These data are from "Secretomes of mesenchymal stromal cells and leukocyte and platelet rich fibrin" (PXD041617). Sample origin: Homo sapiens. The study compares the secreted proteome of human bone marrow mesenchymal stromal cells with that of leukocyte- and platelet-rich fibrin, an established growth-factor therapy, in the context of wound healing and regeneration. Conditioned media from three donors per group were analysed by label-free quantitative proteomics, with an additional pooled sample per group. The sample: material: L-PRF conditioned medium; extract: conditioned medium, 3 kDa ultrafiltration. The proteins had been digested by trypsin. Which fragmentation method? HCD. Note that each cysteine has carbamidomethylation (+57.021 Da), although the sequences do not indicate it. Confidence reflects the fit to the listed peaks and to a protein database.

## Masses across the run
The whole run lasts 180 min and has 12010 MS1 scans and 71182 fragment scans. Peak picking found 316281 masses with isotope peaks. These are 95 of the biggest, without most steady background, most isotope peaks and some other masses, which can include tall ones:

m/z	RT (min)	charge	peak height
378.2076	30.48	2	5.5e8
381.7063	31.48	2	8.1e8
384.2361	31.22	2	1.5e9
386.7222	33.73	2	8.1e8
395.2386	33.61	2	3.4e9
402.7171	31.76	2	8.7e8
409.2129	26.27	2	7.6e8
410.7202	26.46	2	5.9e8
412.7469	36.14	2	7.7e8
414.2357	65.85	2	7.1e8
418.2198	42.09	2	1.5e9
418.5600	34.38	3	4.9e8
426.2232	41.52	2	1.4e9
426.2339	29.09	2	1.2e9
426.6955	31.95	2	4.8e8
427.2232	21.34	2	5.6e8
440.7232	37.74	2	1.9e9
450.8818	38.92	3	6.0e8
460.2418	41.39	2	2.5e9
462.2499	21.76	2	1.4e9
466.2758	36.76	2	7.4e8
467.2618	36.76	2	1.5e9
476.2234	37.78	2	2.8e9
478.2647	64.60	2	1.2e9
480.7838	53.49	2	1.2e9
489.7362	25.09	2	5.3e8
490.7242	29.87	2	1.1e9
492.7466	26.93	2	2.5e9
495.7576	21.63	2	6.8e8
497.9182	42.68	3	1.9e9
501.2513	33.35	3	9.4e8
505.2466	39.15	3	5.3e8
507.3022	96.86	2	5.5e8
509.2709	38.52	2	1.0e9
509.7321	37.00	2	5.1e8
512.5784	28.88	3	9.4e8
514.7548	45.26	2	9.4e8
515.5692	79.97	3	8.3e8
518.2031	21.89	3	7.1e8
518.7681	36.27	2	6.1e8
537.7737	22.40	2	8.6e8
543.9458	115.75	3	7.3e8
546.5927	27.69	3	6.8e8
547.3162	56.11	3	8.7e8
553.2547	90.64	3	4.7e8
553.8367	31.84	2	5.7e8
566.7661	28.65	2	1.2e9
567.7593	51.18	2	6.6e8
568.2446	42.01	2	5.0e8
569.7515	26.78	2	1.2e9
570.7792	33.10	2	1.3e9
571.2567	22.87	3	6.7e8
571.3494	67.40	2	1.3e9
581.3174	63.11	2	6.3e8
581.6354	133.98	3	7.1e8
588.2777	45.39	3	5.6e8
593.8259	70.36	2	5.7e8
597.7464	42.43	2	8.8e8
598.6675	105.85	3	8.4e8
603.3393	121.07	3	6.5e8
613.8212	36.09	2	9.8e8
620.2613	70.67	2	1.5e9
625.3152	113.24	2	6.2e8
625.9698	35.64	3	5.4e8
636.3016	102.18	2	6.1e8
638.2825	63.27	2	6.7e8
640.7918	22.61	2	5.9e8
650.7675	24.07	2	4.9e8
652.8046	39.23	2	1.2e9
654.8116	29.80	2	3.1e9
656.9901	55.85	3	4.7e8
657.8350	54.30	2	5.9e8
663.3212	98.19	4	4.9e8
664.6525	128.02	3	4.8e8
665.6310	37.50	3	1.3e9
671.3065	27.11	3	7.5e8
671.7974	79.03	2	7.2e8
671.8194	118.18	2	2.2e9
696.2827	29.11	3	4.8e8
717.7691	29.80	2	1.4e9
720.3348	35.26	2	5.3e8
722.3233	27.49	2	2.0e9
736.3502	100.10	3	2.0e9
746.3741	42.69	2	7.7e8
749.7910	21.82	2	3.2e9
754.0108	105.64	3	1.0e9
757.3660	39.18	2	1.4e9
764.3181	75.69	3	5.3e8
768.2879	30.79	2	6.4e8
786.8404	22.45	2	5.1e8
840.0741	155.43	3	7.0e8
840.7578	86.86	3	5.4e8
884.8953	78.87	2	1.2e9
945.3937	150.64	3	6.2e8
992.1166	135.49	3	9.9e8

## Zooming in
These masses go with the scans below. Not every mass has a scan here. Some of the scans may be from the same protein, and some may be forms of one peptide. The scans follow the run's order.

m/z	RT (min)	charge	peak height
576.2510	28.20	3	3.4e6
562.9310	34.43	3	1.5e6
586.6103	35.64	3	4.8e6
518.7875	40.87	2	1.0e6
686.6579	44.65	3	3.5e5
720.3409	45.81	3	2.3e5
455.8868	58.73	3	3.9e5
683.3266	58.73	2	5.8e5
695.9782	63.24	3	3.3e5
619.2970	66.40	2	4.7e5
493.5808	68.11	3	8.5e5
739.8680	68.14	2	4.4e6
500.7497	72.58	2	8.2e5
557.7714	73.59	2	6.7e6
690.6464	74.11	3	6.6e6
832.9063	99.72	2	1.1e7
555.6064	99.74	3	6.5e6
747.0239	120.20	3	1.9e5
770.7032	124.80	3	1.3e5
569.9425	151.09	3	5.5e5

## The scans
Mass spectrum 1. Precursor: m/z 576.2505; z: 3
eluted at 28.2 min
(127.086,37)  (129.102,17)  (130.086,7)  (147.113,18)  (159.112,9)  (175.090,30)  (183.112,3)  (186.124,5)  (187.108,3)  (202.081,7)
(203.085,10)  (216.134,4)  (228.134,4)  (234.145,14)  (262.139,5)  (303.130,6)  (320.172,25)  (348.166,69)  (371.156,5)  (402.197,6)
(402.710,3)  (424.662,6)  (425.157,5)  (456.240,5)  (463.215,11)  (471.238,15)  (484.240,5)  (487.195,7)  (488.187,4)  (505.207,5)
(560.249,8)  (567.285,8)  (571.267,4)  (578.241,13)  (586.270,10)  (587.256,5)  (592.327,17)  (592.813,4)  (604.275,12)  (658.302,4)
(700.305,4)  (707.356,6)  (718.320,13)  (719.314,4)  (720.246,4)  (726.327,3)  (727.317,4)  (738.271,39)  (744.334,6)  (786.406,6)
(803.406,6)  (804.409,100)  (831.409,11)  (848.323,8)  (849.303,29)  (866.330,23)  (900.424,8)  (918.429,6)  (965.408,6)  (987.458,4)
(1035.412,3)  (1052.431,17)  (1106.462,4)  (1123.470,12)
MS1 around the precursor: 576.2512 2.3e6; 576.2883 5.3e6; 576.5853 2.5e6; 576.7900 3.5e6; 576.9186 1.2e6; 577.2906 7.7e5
Matched peaks:
129.10  y1-H2O
130.09  y1-NH3
147.11  y1
175.09  y3++
203.09  b2
262.14  y2
303.13  int TSN
402.20  int TSNV
424.66  y7-H2O++
425.16  y7-NH3++
463.22  y4
487.20  b5-H2O
505.21  b5
578.24  y5
586.27  b6-H2O
604.28  b6
738.27  y6
744.33  b8-H2O
848.32  y7-H2O
849.30  y7-NH3
866.33  y7
1035.41  y9-NH3
1052.43  y9
1123.47  y10
Leading candidate: AMTSNVASVQCDNSDK
Est. probability: 0.99
Source protein: Platelet glycoprotein Ib alpha chain (GP1BA, P07359)

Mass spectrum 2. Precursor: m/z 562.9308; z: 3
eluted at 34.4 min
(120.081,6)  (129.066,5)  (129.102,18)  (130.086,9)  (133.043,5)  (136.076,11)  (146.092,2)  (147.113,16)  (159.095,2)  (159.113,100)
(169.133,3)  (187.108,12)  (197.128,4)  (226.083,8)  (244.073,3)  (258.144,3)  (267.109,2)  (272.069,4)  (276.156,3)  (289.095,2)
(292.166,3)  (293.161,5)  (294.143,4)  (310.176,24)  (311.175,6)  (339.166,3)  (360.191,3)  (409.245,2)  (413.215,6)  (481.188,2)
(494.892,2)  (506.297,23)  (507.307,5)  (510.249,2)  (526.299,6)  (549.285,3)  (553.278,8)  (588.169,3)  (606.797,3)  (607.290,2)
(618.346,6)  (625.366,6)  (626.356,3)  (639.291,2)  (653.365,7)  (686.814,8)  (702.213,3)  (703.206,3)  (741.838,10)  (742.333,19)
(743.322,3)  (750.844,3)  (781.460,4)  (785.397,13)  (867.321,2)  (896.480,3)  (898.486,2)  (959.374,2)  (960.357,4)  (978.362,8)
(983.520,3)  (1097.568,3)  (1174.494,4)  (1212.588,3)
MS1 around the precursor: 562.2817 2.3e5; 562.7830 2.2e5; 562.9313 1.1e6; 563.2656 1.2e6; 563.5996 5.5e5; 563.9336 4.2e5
Matched peaks:
120.08  immonium F
129.10  y1-H2O
130.09  y1-NH3
133.04  immonium C(cam)
136.08  immonium Y
147.11  y1
159.11  a2
169.13  int PV-CO
187.11  b2
197.13  int PV
289.10  int QC
292.17  y2-H2O
310.18  y2
360.19  int PVY
409.25  y3
506.30  y4
549.29  y9++
606.80  y10++
653.37  y5
686.81  y11++
741.84  y12-H2O++
742.33  y12-NH3++
750.84  y12++
781.46  y6
896.48  y7
983.52  y8
1097.57  y9
1212.59  y10
Leading candidate: SVQCDNSDKFPVYK
Est. probability: 0.99
Source protein: Platelet glycoprotein Ib alpha chain (GP1BA, P07359)

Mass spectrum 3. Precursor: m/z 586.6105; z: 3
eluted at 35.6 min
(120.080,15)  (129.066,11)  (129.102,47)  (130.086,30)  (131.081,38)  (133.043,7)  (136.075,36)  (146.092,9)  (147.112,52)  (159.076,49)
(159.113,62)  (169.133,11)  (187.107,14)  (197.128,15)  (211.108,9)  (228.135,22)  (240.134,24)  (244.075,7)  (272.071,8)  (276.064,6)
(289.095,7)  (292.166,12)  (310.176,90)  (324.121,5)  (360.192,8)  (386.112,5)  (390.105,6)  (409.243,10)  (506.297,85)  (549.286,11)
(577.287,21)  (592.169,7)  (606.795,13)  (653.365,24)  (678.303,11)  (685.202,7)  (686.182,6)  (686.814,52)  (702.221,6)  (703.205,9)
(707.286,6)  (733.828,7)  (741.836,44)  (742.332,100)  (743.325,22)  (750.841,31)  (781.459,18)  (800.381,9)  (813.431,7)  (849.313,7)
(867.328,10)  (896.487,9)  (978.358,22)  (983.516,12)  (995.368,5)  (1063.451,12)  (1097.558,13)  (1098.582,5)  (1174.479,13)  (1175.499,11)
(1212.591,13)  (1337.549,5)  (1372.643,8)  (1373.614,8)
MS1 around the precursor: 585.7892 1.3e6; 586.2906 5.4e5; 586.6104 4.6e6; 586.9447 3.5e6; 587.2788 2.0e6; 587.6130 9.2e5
Compared with scan 2, this peptide measures about 71.04 Da heavier. The peaks in common include that scan's y7, y8, y9, y9++, y10, y10++, y11++ and y12++.
Matched peaks:
120.08  immonium F
129.10  y1-H2O
130.09  y1-NH3
131.08  a2
133.04  immonium C(cam)
136.08  immonium Y
147.11  y1
159.08  b2
159.11  int SV-CO
169.13  int PV-CO
187.11  int SV
197.13  int PV
228.14  int VQ
240.13  b3-H2O
276.06  int CD
289.10  int QC
292.17  y2-H2O
310.18  y2
360.19  int PVY
390.11  int CDN
409.24  y3
506.30  y4
549.29  y9++
606.80  y10++
653.37  y5
678.30  y11-NH3++
686.81  y11++
741.84  y12-H2O++
742.33  y12-NH3++
750.84  y12++
781.46  y6
800.38  y13++
896.49  y7
983.52  y8
1097.56  y9
1212.59  y10
Leading candidate: ASVQCDNSDKFPVYK
Est. probability: 0.99
Source protein: Platelet glycoprotein Ib alpha chain (GP1BA, P07359)

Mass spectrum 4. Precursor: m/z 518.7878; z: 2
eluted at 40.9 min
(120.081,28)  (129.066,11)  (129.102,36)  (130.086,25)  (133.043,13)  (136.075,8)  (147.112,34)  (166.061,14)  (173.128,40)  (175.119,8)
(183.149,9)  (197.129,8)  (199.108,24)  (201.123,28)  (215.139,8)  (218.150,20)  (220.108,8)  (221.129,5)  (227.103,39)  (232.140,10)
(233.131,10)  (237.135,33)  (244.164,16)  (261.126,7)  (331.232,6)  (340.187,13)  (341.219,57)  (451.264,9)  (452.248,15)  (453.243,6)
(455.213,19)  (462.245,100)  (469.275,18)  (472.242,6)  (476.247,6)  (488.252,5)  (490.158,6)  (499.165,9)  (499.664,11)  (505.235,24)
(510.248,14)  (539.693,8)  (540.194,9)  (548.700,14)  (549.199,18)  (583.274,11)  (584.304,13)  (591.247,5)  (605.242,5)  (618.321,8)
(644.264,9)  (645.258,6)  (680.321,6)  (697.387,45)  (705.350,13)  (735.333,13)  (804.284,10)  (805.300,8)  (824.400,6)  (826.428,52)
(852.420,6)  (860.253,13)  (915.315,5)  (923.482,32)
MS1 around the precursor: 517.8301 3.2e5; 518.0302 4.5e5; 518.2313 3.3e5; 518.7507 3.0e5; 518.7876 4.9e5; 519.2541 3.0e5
Matched peaks:
129.10  y1-H2O
130.09  y1-NH3
147.11  y1
183.15  a2
199.11  int PE-CO
227.10  int PE
244.16  y2
340.19  b3
341.22  y3
451.26  y4-H2O
452.25  y4-NH3
453.24  y8-H2O++
455.21  int PELD
462.25  y8++
469.28  y4
583.27  int PELDQ
584.30  y5
680.32  int PELDQP
697.39  y6
826.43  y7
923.48  y8
Leading candidate: IPELDQPPK
Est. probability: 0.99
Source protein: Platelet glycoprotein Ib alpha chain (GP1BA, P07359)

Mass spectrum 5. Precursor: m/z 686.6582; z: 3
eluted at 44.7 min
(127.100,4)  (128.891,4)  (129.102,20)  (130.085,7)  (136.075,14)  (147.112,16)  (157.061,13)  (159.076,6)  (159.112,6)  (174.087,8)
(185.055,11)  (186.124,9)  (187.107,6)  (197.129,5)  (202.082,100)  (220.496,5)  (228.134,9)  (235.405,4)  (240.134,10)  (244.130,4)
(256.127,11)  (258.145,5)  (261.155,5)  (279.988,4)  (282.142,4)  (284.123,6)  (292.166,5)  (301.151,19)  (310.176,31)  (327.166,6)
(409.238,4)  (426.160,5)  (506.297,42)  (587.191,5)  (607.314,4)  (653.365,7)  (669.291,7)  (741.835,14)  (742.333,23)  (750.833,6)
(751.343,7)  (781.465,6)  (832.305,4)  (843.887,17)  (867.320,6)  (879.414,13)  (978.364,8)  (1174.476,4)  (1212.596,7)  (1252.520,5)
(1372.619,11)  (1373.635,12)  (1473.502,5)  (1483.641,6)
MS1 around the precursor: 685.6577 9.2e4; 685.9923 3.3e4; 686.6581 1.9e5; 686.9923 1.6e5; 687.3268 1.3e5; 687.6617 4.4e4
Relative to scan 3, the neutral mass is about 300.14 Da heavier. The peaks in common include that scan's y1, y2, y3, y4, y5, y6, y10 and y12++.
Matched peaks:
129.10  y1-H2O
130.09  y1-NH3
136.08  immonium Y
147.11  y1
159.08  int AS
159.11  int SV-CO
174.09  a2
185.06  b2-NH3
187.11  int SV
197.13  int PV
202.08  b2
228.13  int VQ
240.13  int VAS-H2O
244.13  int DK
258.15  int VAS
284.12  b3-NH3
292.17  y2-H2O
301.15  b3
310.18  y2
409.24  y3
506.30  y4
653.37  y5
741.84  y12-H2O++
742.33  y12-NH3++
750.83  y12++
781.47  y6
843.89  y14++
879.41  y15++
1212.60  y10
1372.62  y11
1483.64  y12-NH3
Leading candidate: SNVASVQCDNSDKFPVYK
Est. probability: 0.99
Source protein: Platelet glycoprotein Ib alpha chain (GP1BA, P07359)

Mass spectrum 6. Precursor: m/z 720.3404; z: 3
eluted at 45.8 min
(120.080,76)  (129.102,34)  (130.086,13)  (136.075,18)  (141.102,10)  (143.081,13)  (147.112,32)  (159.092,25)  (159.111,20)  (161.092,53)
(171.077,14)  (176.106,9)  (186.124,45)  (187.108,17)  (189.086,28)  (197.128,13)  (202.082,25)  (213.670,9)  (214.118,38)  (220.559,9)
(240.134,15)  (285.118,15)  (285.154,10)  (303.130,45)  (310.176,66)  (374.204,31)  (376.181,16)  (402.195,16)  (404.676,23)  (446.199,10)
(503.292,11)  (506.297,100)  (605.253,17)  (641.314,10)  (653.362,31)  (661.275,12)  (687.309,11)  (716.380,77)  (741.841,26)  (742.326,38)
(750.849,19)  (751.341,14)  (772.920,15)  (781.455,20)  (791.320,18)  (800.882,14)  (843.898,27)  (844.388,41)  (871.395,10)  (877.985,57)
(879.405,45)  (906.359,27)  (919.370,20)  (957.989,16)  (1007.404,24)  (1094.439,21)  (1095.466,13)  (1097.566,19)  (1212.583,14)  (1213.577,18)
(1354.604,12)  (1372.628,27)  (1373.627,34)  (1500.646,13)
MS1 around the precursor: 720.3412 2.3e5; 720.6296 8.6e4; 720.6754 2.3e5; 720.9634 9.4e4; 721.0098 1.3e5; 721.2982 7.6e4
Against scan 5, this peptide measures about 101.05 Da heavier. Shared peaks include scan 5's y4, y5, y6, y10, y11, y12++, y14++ and y15++. Moved by the same mass: that scan's b2 to 303.13 (b3 here), b3 to 402.20 (b4 here).
Matched peaks:
120.08  immonium F
129.10  y1-H2O
130.09  y1-NH3
136.08  immonium Y
147.11  y1
159.11  int SV-CO
161.09  a2
171.08  b2-H2O
186.12  int NV-CO
187.11  int SV
189.09  b2
197.13  int PV
202.08  int SN
214.12  int NV
285.12  b3-H2O
285.15  int NVA
303.13  b3
310.18  y2
374.20  a4
402.20  b4
506.30  y4
641.31  b7-H2O
653.36  y5
741.84  y12-H2O++
742.33  y12-NH3++
750.85  y12++
781.46  y6
843.90  y14++
879.41  y15++
1097.57  y9
1212.58  y10
1213.58  y10 iso1
1354.60  y11-H2O
1372.63  y11
1373.63  y11 iso1
Leading candidate: TSNVASVQCDNSDKFPVYK
Est. probability: 0.99
Source protein: Platelet glycoprotein Ib alpha chain (GP1BA, P07359)

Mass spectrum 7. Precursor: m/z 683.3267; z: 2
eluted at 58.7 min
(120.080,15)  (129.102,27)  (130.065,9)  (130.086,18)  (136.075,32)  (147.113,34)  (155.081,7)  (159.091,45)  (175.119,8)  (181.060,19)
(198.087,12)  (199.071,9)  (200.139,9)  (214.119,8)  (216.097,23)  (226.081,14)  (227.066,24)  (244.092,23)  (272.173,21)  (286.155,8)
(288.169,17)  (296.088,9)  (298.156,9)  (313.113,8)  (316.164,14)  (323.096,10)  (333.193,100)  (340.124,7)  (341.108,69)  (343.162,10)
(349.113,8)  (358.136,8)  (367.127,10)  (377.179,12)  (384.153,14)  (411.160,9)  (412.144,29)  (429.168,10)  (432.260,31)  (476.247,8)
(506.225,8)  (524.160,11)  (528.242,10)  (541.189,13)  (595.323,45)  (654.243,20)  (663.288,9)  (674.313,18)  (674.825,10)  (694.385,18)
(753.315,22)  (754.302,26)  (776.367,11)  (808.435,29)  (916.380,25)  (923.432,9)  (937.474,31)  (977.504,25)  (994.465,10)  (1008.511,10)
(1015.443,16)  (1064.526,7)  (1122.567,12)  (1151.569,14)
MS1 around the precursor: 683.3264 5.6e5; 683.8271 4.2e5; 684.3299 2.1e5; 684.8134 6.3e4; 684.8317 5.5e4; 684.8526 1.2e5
Matched peaks:
129.10  y1-H2O
130.09  y1-NH3
136.08  immonium Y
147.11  y1
159.09  immonium W
214.12  int NV
216.10  a2
226.08  b2-H2O
227.07  b2-NH3
244.09  b2
286.16  int VW
316.16  y2-NH3
333.19  y2
340.12  b3-H2O
341.11  b3-NH3
343.16  int ENV
358.14  b3
377.18  int NVY
411.16  b4-H2O
412.14  b4-NH3
429.17  b4
432.26  y3
476.25  int NVYV
506.23  int ENVY
541.19  b5-NH3
595.32  y4
654.24  b6-H2O
674.31  parent-H2O++
694.39  y5
753.32  b7-H2O
754.30  b7-NH3
808.44  y6
916.38  b8-H2O
937.47  y7
1008.51  y8
1015.44  b9-H2O
1122.57  y9
Leading candidate: QDNAENVYVWK
Est. probability: 0.99
Source protein: Platelet glycoprotein Ib alpha chain (GP1BA, P07359)

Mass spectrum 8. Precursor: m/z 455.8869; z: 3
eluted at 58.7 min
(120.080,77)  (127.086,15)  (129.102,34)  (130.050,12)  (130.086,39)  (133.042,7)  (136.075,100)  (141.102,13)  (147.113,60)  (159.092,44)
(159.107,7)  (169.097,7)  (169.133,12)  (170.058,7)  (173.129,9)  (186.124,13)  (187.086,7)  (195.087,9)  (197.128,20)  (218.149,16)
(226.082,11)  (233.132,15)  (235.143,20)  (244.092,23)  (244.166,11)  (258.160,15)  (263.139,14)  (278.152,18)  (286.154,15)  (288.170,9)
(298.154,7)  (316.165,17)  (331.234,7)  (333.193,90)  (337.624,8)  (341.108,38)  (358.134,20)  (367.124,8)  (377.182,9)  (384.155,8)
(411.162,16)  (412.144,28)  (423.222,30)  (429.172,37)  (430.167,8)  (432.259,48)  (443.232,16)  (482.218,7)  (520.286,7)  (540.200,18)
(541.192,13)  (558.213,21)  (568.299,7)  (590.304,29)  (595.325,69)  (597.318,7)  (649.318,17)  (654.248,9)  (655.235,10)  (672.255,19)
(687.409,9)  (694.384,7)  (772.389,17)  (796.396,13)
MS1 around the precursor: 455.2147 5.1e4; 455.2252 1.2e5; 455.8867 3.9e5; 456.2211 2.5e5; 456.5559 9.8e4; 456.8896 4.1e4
Same neutral mass as scan 7, in a different charge state and at about the same time. Shared peaks include that scan's b2, b3, b4, y1, y2, y3, y4 and y5.
Matched peaks:
129.10  y1-H2O
130.09  y1-NH3
136.08  immonium Y
147.11  y1
159.09  immonium W
226.08  b2-H2O
235.14  int VY-CO
244.09  b2
258.16  int VW-CO
263.14  int VY
286.15  int VW
316.17  y2-NH3
333.19  y2
341.11  b3-NH3
358.13  b3
377.18  int NVY
411.16  b4-H2O
412.14  b4-NH3
429.17  b4
432.26  y3
540.20  b5-H2O
541.19  b5-NH3
558.21  b5
595.33  y4
654.25  b6-H2O
655.24  b6-NH3
672.26  b6
694.38  y5
Leading candidate: QDNAENVYVWK
Est. probability: 0.99
Source protein: Platelet glycoprotein Ib alpha chain (GP1BA, P07359)

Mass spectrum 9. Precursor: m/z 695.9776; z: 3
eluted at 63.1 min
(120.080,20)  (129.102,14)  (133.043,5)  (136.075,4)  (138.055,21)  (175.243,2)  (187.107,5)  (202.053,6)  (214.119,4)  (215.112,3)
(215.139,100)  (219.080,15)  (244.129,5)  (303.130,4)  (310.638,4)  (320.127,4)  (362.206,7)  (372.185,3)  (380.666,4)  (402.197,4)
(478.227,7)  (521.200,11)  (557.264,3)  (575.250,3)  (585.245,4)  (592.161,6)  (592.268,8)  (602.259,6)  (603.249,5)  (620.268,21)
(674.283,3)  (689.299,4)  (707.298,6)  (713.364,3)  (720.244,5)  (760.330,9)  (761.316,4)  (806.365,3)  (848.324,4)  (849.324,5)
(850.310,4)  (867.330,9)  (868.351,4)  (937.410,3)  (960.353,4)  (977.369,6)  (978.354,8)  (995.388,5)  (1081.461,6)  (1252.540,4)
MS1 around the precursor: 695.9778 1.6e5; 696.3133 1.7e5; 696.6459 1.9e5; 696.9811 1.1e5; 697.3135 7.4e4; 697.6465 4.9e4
Matched peaks:
120.08  immonium F
133.04  immonium C(cam)
187.11  int SV
214.12  int NV
215.14  y2
219.08  b2
244.13  int DK
303.13  int TSN
320.13  b3
362.21  y3
372.19  int SNVA
402.20  int TSNV
478.23  int SDKF
521.20  b5
602.26  b6-H2O
603.25  b6-NH3
620.27  b6
674.28  b7-NH3
689.30  y12-H2O++
760.33  b8-H2O
761.32  b8-NH3
1081.46  y9
Leading candidate: AM[Oxidation]TSNVASVQCDNSDKFPV
Est. probability: 0.90
Source protein: Platelet glycoprotein Ib alpha chain (GP1BA, P07359)

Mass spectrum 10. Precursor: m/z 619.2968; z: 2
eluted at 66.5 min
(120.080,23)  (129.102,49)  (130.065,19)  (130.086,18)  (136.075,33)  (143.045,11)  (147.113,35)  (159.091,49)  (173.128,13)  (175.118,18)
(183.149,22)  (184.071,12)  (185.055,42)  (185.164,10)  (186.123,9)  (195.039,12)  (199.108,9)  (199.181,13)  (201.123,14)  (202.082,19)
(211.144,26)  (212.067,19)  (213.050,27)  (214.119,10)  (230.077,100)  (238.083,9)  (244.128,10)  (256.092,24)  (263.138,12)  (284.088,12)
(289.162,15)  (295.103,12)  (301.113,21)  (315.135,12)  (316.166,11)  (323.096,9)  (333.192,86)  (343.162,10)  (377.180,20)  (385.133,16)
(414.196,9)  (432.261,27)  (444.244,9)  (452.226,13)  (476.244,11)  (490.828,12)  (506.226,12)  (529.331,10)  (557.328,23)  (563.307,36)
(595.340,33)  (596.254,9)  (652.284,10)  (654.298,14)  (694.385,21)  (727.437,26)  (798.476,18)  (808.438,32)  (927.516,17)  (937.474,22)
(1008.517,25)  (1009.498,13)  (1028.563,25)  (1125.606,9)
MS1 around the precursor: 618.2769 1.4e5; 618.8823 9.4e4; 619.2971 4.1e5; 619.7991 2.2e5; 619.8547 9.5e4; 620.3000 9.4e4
Against scan 7, this peptide measures about 128.06 Da lighter. The peaks in common include that scan's y1, y2, y3, y5, y6, y7 and y8. Moved by the same mass: scan 7's b3 to 230.08 (b2 here), b4 to 301.11 (b3 here).
Matched peaks:
129.10  y1-H2O
130.09  y1-NH3
136.08  immonium Y
147.11  y1
159.09  immonium W
186.12  int NV-CO
202.08  a2
212.07  b2-H2O
213.05  b2-NH3
214.12  int NV
230.08  b2
263.14  int VY
284.09  b3-NH3
301.11  b3
316.17  y2-NH3
333.19  y2
343.16  int ENV
377.18  int NVY
414.20  int AENV
432.26  y3
506.23  int ENVY
694.39  y5
808.44  y6
937.47  y7
1008.52  y8
Leading candidate: DNAENVYVWK
Est. probability: 0.99
Source protein: Platelet glycoprotein Ib alpha chain (GP1BA, P07359)

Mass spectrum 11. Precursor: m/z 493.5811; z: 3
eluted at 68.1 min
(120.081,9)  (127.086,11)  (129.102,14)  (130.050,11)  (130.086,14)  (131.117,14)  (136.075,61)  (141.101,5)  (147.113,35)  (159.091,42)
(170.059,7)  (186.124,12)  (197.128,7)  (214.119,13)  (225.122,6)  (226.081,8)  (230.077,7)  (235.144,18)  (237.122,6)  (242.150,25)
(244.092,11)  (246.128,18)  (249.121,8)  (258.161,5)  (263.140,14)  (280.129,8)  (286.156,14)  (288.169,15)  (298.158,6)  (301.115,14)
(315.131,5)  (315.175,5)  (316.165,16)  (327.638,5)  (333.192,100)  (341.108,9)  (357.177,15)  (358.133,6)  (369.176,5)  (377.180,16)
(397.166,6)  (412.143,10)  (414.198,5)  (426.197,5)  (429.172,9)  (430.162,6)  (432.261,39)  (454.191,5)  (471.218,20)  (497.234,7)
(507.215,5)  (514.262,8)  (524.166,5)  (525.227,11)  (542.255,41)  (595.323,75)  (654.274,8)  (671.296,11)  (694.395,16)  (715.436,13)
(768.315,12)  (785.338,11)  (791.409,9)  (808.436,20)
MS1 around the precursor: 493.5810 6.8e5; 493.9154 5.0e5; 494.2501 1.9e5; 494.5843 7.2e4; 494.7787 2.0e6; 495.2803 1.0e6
Compared with scan 8, this peptide measures about 113.08 Da heavier. Recurring here: that scan's y1, y2, y3, y4 and y5. Moved by the same mass: that scan's b2 to 357.18 (b3 here), b3 to 471.22 (b4 here), b4 to 542.26 (b5 here), b5 to 671.30 (b6 here), b6 to 785.34 (b7 here).
Matched peaks:
129.10  y1-H2O
130.09  y1-NH3
136.08  immonium Y
147.11  y1
159.09  immonium W
186.12  int NV-CO
214.12  int NV
225.12  b2-NH3
230.08  int DN
235.14  int VY-CO
242.15  b2
244.09  int QD
258.16  int VW-CO
263.14  int VY
286.16  int VW
301.12  int DNA
315.13  int NAE
316.17  y2-NH3
333.19  y2
357.18  b3
358.13  int QDN
377.18  int NVY
414.20  int AENV
429.17  int QDNA
432.26  y3
454.19  b4-NH3
471.22  b4
514.26  a5
525.23  b5-NH3
542.26  b5
595.32  y4
654.27  b6-NH3
671.30  b6
694.40  y5
768.32  b7-NH3
785.34  b7
791.41  y6-NH3
808.44  y6
Leading candidate: LQDNAENVYVWK
Est. probability: 0.99
Source protein: Platelet glycoprotein Ib alpha chain (GP1BA, P07359)

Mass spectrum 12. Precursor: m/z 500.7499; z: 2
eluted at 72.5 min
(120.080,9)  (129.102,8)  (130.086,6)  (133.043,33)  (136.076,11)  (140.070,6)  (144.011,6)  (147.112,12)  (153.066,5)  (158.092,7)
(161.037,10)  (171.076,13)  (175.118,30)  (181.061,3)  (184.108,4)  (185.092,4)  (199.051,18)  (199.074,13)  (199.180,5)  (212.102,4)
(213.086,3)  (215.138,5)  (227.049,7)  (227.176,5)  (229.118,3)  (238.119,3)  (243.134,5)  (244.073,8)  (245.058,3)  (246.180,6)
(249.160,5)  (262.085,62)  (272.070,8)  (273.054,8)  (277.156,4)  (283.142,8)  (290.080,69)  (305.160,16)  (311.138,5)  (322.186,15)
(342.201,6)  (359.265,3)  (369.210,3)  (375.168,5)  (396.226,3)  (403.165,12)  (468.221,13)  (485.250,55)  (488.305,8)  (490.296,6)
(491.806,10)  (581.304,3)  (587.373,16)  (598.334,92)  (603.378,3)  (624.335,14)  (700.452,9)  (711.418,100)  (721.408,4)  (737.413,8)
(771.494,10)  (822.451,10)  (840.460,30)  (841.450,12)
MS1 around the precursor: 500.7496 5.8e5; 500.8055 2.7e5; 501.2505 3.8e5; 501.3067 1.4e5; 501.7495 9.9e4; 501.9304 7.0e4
Matched peaks:
120.08  immonium F
133.04  a1
136.08  immonium Y
158.09  y1-NH3
175.12  y1
199.18  int IL-CO
215.14  int EI-CO
227.18  int IL
243.13  int EI
249.16  int LY-CO
262.09  a2
272.07  b2-H2O
277.16  int LY
283.14  int YF-CO
290.08  b2
305.16  y2-NH3
311.14  int YF
322.19  y2
375.17  a3
403.17  b3
468.22  y3-NH3
485.25  y3
581.30  y4-NH3
598.33  y4
711.42  y5
822.45  y6-H2O
840.46  y6
Leading candidate: CEILYFR
Est. probability: 0.99
Source protein: Platelet glycoprotein Ib alpha chain (GP1BA, P07359)

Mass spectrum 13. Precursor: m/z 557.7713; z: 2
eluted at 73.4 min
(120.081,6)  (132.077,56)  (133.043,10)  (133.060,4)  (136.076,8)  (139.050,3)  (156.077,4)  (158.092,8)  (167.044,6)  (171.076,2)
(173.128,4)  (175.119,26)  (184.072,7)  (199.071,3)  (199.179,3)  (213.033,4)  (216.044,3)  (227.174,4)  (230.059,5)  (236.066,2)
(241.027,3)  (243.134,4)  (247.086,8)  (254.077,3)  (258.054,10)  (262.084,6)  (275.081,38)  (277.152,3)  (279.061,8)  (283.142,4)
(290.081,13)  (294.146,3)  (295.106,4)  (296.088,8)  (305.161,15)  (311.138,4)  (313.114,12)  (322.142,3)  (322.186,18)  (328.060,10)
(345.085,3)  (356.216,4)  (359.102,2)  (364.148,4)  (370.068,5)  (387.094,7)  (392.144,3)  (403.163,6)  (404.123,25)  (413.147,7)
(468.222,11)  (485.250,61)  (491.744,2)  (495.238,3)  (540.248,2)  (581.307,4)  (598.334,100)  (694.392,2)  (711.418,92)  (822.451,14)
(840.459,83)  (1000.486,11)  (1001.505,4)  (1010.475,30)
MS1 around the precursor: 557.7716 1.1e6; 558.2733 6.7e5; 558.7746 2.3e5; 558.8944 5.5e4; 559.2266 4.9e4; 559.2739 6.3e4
Against scan 12, this peptide measures about 114.04 Da heavier. Shared peaks include scan 12's y1, y2, y3, y4, y5 and y6. Moved by the same mass: scan 12's b2 to 404.12 (b3 here).
Matched peaks:
120.08  immonium F
133.04  immonium C(cam)
136.08  immonium Y
158.09  y1-NH3
175.12  y1
199.18  int IL-CO
227.17  int IL
243.13  int EI
247.09  a2
258.05  b2-NH3
262.08  int CE-CO
275.08  b2
277.15  int LY
283.14  int YF-CO
290.08  int CE
305.16  y2-NH3
311.14  int YF
322.19  y2
356.22  y5++
387.09  b3-NH3
403.16  int CEI
404.12  b3
468.22  y3-NH3
485.25  y3
491.74  y7-H2O++
581.31  y4-NH3
598.33  y4
694.39  y5-NH3
711.42  y5
822.45  y6-H2O
840.46  y6
1000.49  y7
Leading candidate: NCEILYFR
Est. probability: 0.99
Source protein: Platelet glycoprotein Ib alpha chain (GP1BA, P07359)

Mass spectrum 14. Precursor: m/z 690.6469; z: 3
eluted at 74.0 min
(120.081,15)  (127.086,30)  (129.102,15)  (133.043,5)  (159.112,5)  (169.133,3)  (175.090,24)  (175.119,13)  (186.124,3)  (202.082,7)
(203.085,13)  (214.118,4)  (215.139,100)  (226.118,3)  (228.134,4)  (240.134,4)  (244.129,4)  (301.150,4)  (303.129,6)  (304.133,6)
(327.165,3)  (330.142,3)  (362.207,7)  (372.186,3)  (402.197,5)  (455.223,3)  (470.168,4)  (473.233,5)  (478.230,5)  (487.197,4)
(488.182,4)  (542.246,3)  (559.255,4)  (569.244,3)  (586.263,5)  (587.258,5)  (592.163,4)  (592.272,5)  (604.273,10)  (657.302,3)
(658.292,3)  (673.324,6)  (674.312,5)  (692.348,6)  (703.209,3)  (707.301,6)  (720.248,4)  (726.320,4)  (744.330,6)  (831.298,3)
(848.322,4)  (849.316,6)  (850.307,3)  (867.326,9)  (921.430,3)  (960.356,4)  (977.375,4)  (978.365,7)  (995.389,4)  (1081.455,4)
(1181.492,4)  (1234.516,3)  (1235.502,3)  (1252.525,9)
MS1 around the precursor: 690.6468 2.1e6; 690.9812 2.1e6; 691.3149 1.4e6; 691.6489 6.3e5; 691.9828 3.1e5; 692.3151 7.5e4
Relative to scan 9, this peptide measures about 15.99 Da lighter. The peaks in common include that scan's y2, y3 and y9. Shifted by that mass: that scan's b2 to 203.09, b3 to 304.13, b6 to 604.27.
Matched peaks:
120.08  immonium F
133.04  immonium C(cam)
175.09  a2
186.12  int NV-CO
202.08  int SN
203.09  b2
214.12  int NV
215.14  y2
228.13  int VQ
244.13  int DK
301.15  int SNV
303.13  int TSN
304.13  b3
362.21  y3
372.19  int SNVA
402.20  int TSNV
478.23  int SDKF
487.20  b5-H2O
488.18  b5-NH3
586.26  b6-H2O
604.27  b6
657.30  b7-H2O
658.29  b7-NH3
744.33  b8-H2O
921.43  y8
1081.46  y9
Leading candidate: AMTSNVASVQCDNSDKFPV
Est. probability: 0.90
Source protein: Platelet glycoprotein Ib alpha chain (GP1BA, P07359)

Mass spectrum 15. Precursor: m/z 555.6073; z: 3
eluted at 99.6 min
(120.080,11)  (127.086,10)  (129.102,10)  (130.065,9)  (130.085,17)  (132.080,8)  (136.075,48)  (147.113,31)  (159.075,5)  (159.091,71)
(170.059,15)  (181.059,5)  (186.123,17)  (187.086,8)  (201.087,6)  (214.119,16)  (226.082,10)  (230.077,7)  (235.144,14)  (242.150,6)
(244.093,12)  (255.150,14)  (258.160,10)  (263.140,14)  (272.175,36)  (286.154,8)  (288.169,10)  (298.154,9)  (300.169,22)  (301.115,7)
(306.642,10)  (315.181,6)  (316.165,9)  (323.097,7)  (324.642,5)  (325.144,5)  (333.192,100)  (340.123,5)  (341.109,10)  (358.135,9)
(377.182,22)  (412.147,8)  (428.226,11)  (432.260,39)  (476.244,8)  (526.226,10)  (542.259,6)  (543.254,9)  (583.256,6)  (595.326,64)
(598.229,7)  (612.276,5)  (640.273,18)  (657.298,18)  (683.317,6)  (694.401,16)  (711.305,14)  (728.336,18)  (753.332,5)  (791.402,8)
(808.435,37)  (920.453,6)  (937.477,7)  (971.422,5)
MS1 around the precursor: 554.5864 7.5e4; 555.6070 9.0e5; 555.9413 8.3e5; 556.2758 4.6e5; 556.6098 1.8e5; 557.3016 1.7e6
Compared with scan 11, the neutral mass is about 186.08 Da heavier. Shared peaks include scan 11's y1, y2, y3, y4 and y6. Moved by the same mass: that scan's b2 to 428.23 (b3 here), b3 to 543.25 (b4 here), b4 to 657.30 (b5 here), b5 to 728.34 (b6 here), b7 to 971.42 (b8 here).
Matched peaks:
129.10  y1-H2O
130.09  y1-NH3
136.08  immonium Y
147.11  y1
159.09  immonium W
186.12  int NV-CO
201.09  int AE
214.12  int NV
230.08  int DN
235.14  int VY-CO
242.15  int LQ
244.09  int QD
258.16  int VW-CO
263.14  int VY
272.18  a2
286.15  int VW
300.17  b2
301.12  int DNA
315.18  y2-H2O
316.17  y2-NH3
333.19  y2
358.14  int QDN
377.18  int NVY
428.23  b3
432.26  y3
526.23  b4-NH3
543.25  b4
595.33  y4
640.27  b5-NH3
657.30  b5
711.31  b6-NH3
728.34  b6
791.40  y6-NH3
808.44  y6
920.45  y7-NH3
937.48  y7
971.42  b8
Leading candidate: WLQDNAENVYVWK
Est. probability: 0.99
Source protein: Platelet glycoprotein Ib alpha chain (GP1BA, P07359)

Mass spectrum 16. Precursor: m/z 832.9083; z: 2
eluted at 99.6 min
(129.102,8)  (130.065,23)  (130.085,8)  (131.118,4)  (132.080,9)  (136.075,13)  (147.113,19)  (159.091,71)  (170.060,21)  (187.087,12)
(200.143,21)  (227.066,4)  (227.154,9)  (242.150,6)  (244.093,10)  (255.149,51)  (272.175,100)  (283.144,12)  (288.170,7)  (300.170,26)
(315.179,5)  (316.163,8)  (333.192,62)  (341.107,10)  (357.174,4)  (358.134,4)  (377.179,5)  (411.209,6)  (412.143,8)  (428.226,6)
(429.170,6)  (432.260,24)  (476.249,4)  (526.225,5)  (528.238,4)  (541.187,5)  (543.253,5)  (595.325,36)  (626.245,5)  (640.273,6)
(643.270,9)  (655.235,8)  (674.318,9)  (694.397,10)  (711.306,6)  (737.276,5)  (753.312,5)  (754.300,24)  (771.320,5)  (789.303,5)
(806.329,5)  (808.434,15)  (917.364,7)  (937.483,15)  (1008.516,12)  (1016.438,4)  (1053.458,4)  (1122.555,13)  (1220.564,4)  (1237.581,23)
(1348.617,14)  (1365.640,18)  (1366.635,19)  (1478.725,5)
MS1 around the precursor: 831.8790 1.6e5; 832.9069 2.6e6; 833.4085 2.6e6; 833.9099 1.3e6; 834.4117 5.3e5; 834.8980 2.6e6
The same neutral mass as scan 15, in a different charge state and at about the same time. The peaks in common include scan 15's b3, b4, y1, y2, y3, y4, y6 and y7.
Matched peaks:
129.10  y1-H2O
130.09  y1-NH3
136.08  immonium Y
147.11  y1
159.09  immonium W
242.15  int LQ
244.09  int QD
272.18  a2
300.17  b2
315.18  y2-H2O
316.16  y2-NH3
333.19  y2
357.17  int LQD
358.13  int QDN
377.18  int NVY
428.23  b3
429.17  int QDNA
432.26  y3
476.25  int NVYV
526.23  b4-NH3
543.25  b4
595.33  y4
640.27  b5-NH3
674.32  y11-H2O++
694.40  y5
711.31  b6-NH3
808.43  y6
937.48  y7
1008.52  y8
1053.46  b9-NH3
1122.56  y9
1220.56  y10-NH3
1237.58  y10
1348.62  y11-NH3
1365.64  y11
1366.64  y11 iso1
1478.73  y12
Leading candidate: WLQDNAENVYVWK
Est. probability: 0.99
Source protein: Platelet glycoprotein Ib alpha chain (GP1BA, P07359)

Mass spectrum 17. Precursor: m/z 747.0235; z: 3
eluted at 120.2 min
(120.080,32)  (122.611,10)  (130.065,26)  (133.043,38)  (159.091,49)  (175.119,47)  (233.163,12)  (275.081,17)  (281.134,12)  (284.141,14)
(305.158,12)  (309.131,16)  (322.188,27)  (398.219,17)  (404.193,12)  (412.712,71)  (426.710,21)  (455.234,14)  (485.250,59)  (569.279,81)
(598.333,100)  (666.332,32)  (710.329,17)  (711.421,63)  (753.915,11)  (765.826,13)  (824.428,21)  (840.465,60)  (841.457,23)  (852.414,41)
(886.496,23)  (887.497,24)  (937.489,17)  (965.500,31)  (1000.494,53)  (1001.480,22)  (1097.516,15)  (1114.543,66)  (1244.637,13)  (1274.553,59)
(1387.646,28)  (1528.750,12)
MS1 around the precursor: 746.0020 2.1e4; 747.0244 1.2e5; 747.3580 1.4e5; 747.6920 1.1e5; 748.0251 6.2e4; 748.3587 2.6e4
Against scan 13, the neutral mass is about 1124.52 Da heavier. Shared peaks include that scan's y1, y2, y3, y4, y5, y6 and y7.
Matched peaks:
120.08  immonium F
133.04  immonium C(cam)
159.09  immonium W
175.12  y1
233.16  a2
275.08  int CN
284.14  int PW
305.16  y2-NH3
309.13  int HGN
322.19  y2
398.22  b3
426.71  b7++
455.23  b4
485.25  y3
569.28  b5
598.33  y4
666.33  b6
711.42  y5
840.47  y6
852.41  b7
965.50  b8
1000.49  y7
1097.52  y8-NH3
1114.54  y8
1274.55  y9
1387.65  y10
Leading candidate: FLHGNPWLCNCEILYFR
Est. probability: 0.99
Source protein: Platelet glycoprotein Ib alpha chain (GP1BA, P07359)

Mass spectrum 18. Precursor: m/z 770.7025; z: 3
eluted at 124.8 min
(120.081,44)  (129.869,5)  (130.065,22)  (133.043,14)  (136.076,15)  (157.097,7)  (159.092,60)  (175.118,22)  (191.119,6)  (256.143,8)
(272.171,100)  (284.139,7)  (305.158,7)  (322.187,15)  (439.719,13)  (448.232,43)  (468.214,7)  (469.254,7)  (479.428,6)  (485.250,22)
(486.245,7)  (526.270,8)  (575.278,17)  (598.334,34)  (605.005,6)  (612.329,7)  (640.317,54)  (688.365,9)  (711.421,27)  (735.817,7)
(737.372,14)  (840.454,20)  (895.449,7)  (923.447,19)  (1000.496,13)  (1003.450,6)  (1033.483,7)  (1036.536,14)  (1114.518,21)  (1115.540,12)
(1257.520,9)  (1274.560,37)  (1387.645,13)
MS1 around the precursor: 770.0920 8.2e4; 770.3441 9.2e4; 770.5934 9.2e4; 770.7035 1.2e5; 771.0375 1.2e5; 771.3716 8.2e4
Compared with scan 17, this peptide measures about 71.04 Da heavier. Recurring here: that scan's y3, y4, y5, y6, y7, y8, y9 and y10. Moved by the same mass: that scan's b3 to 469.25 (b4 here), b4 to 526.27 (b5 here), b5 to 640.32 (b6 here), b6 to 737.37 (b7 here), b7 to 923.45 (b8 here).
Matched peaks:
120.08  immonium F
133.04  immonium C(cam)
136.08  immonium Y
159.09  immonium W
175.12  y1
191.12  a2
256.14  int PW-CO
284.14  int PW
305.16  y2-NH3
322.19  y2
469.25  b4
485.25  y3
526.27  b5
598.33  y4
640.32  b6
711.42  y5
735.82  b12++
737.37  b7
840.45  y6
895.45  a8
923.45  b8
1000.50  y7
1036.54  b9
1114.52  y8
1257.52  y9-NH3
1274.56  y9
1387.65  y10
Leading candidate: AFLHGNPWLCNCEILYFR
Est. probability: 0.99
Source protein: Platelet glycoprotein Ib alpha chain (GP1BA, P07359)

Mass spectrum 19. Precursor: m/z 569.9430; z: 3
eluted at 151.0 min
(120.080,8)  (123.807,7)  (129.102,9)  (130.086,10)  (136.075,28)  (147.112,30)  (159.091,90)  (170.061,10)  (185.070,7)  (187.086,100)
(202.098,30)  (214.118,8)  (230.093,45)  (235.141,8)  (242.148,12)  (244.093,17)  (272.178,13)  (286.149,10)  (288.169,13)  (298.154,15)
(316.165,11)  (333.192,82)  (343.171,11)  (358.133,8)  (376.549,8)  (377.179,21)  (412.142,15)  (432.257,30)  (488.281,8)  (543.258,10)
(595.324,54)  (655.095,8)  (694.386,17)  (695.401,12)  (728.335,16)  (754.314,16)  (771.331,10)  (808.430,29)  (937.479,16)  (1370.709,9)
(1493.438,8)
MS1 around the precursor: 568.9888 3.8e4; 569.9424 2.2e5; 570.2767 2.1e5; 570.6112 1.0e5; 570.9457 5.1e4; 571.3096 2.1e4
Against scan 16, the neutral mass is about 43.01 Da heavier. Recurring here: that scan's y1, y2, y3, y4, y5, y6 and y7. Shifted by that mass: that scan's b2 to 343.17.
Matched peaks:
129.10  y1-H2O
130.09  y1-NH3
136.08  immonium Y
147.11  y1
159.09  immonium W
202.10  a1
214.12  int NV
230.09  b1
242.15  int LQ
244.09  int QD
316.17  y2-NH3
333.19  y2
343.17  b2
358.13  int QDN
377.18  int NVY
432.26  y3
595.32  y4
694.39  y5
754.31  b6-NH3
771.33  b6
808.43  y6
937.48  y7
Leading candidate: [Carbamyl]-WLQDNAENVYVWK
Est. probability: 0.75
Source protein: Platelet glycoprotein Ib alpha chain (GP1BA, P07359), if the peptide is right

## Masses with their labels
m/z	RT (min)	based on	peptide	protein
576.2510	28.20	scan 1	AMTSNVASVQCDNSDK	GP1BA
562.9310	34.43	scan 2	SVQCDNSDKFPVYK	GP1BA
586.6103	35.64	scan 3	ASVQCDNSDKFPVYK	GP1BA
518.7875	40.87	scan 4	IPELDQPPK	GP1BA
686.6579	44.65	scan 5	SNVASVQCDNSDKFPVYK	GP1BA
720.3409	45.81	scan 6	TSNVASVQCDNSDKFPVYK	GP1BA
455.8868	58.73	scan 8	QDNAENVYVWK	GP1BA
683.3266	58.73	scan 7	QDNAENVYVWK	GP1BA
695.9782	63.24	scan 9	AM[Oxidation]TSNVASVQCDNSDKFPV	GP1BA
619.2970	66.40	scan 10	DNAENVYVWK	GP1BA
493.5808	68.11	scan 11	LQDNAENVYVWK	GP1BA
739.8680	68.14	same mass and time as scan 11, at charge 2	LQDNAENVYVWK	GP1BA
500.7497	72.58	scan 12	CEILYFR	GP1BA
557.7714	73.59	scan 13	NCEILYFR	GP1BA
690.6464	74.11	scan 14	AMTSNVASVQCDNSDKFPV	GP1BA
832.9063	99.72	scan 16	WLQDNAENVYVWK	GP1BA
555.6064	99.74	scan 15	WLQDNAENVYVWK	GP1BA
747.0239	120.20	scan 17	FLHGNPWLCNCEILYFR	GP1BA
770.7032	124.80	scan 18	AFLHGNPWLCNCEILYFR	GP1BA
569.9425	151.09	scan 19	[Carbamyl]-WLQDNAENVYVWK (uncertain)	GP1BA, if the peptide is right

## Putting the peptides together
- Scans 1, 2, 3, 4, 5, 6, 7, 8, 9, 10, 11, 12, 13, 14, 15, 16, 17 and 18: 15 peptides of Platelet glycoprotein Ib alpha chain (GP1BA, P07359). These scans cover residues 216-233, 235-247, 254-274 and 495-503 of its 652 residues. Scan 19 may belong here too.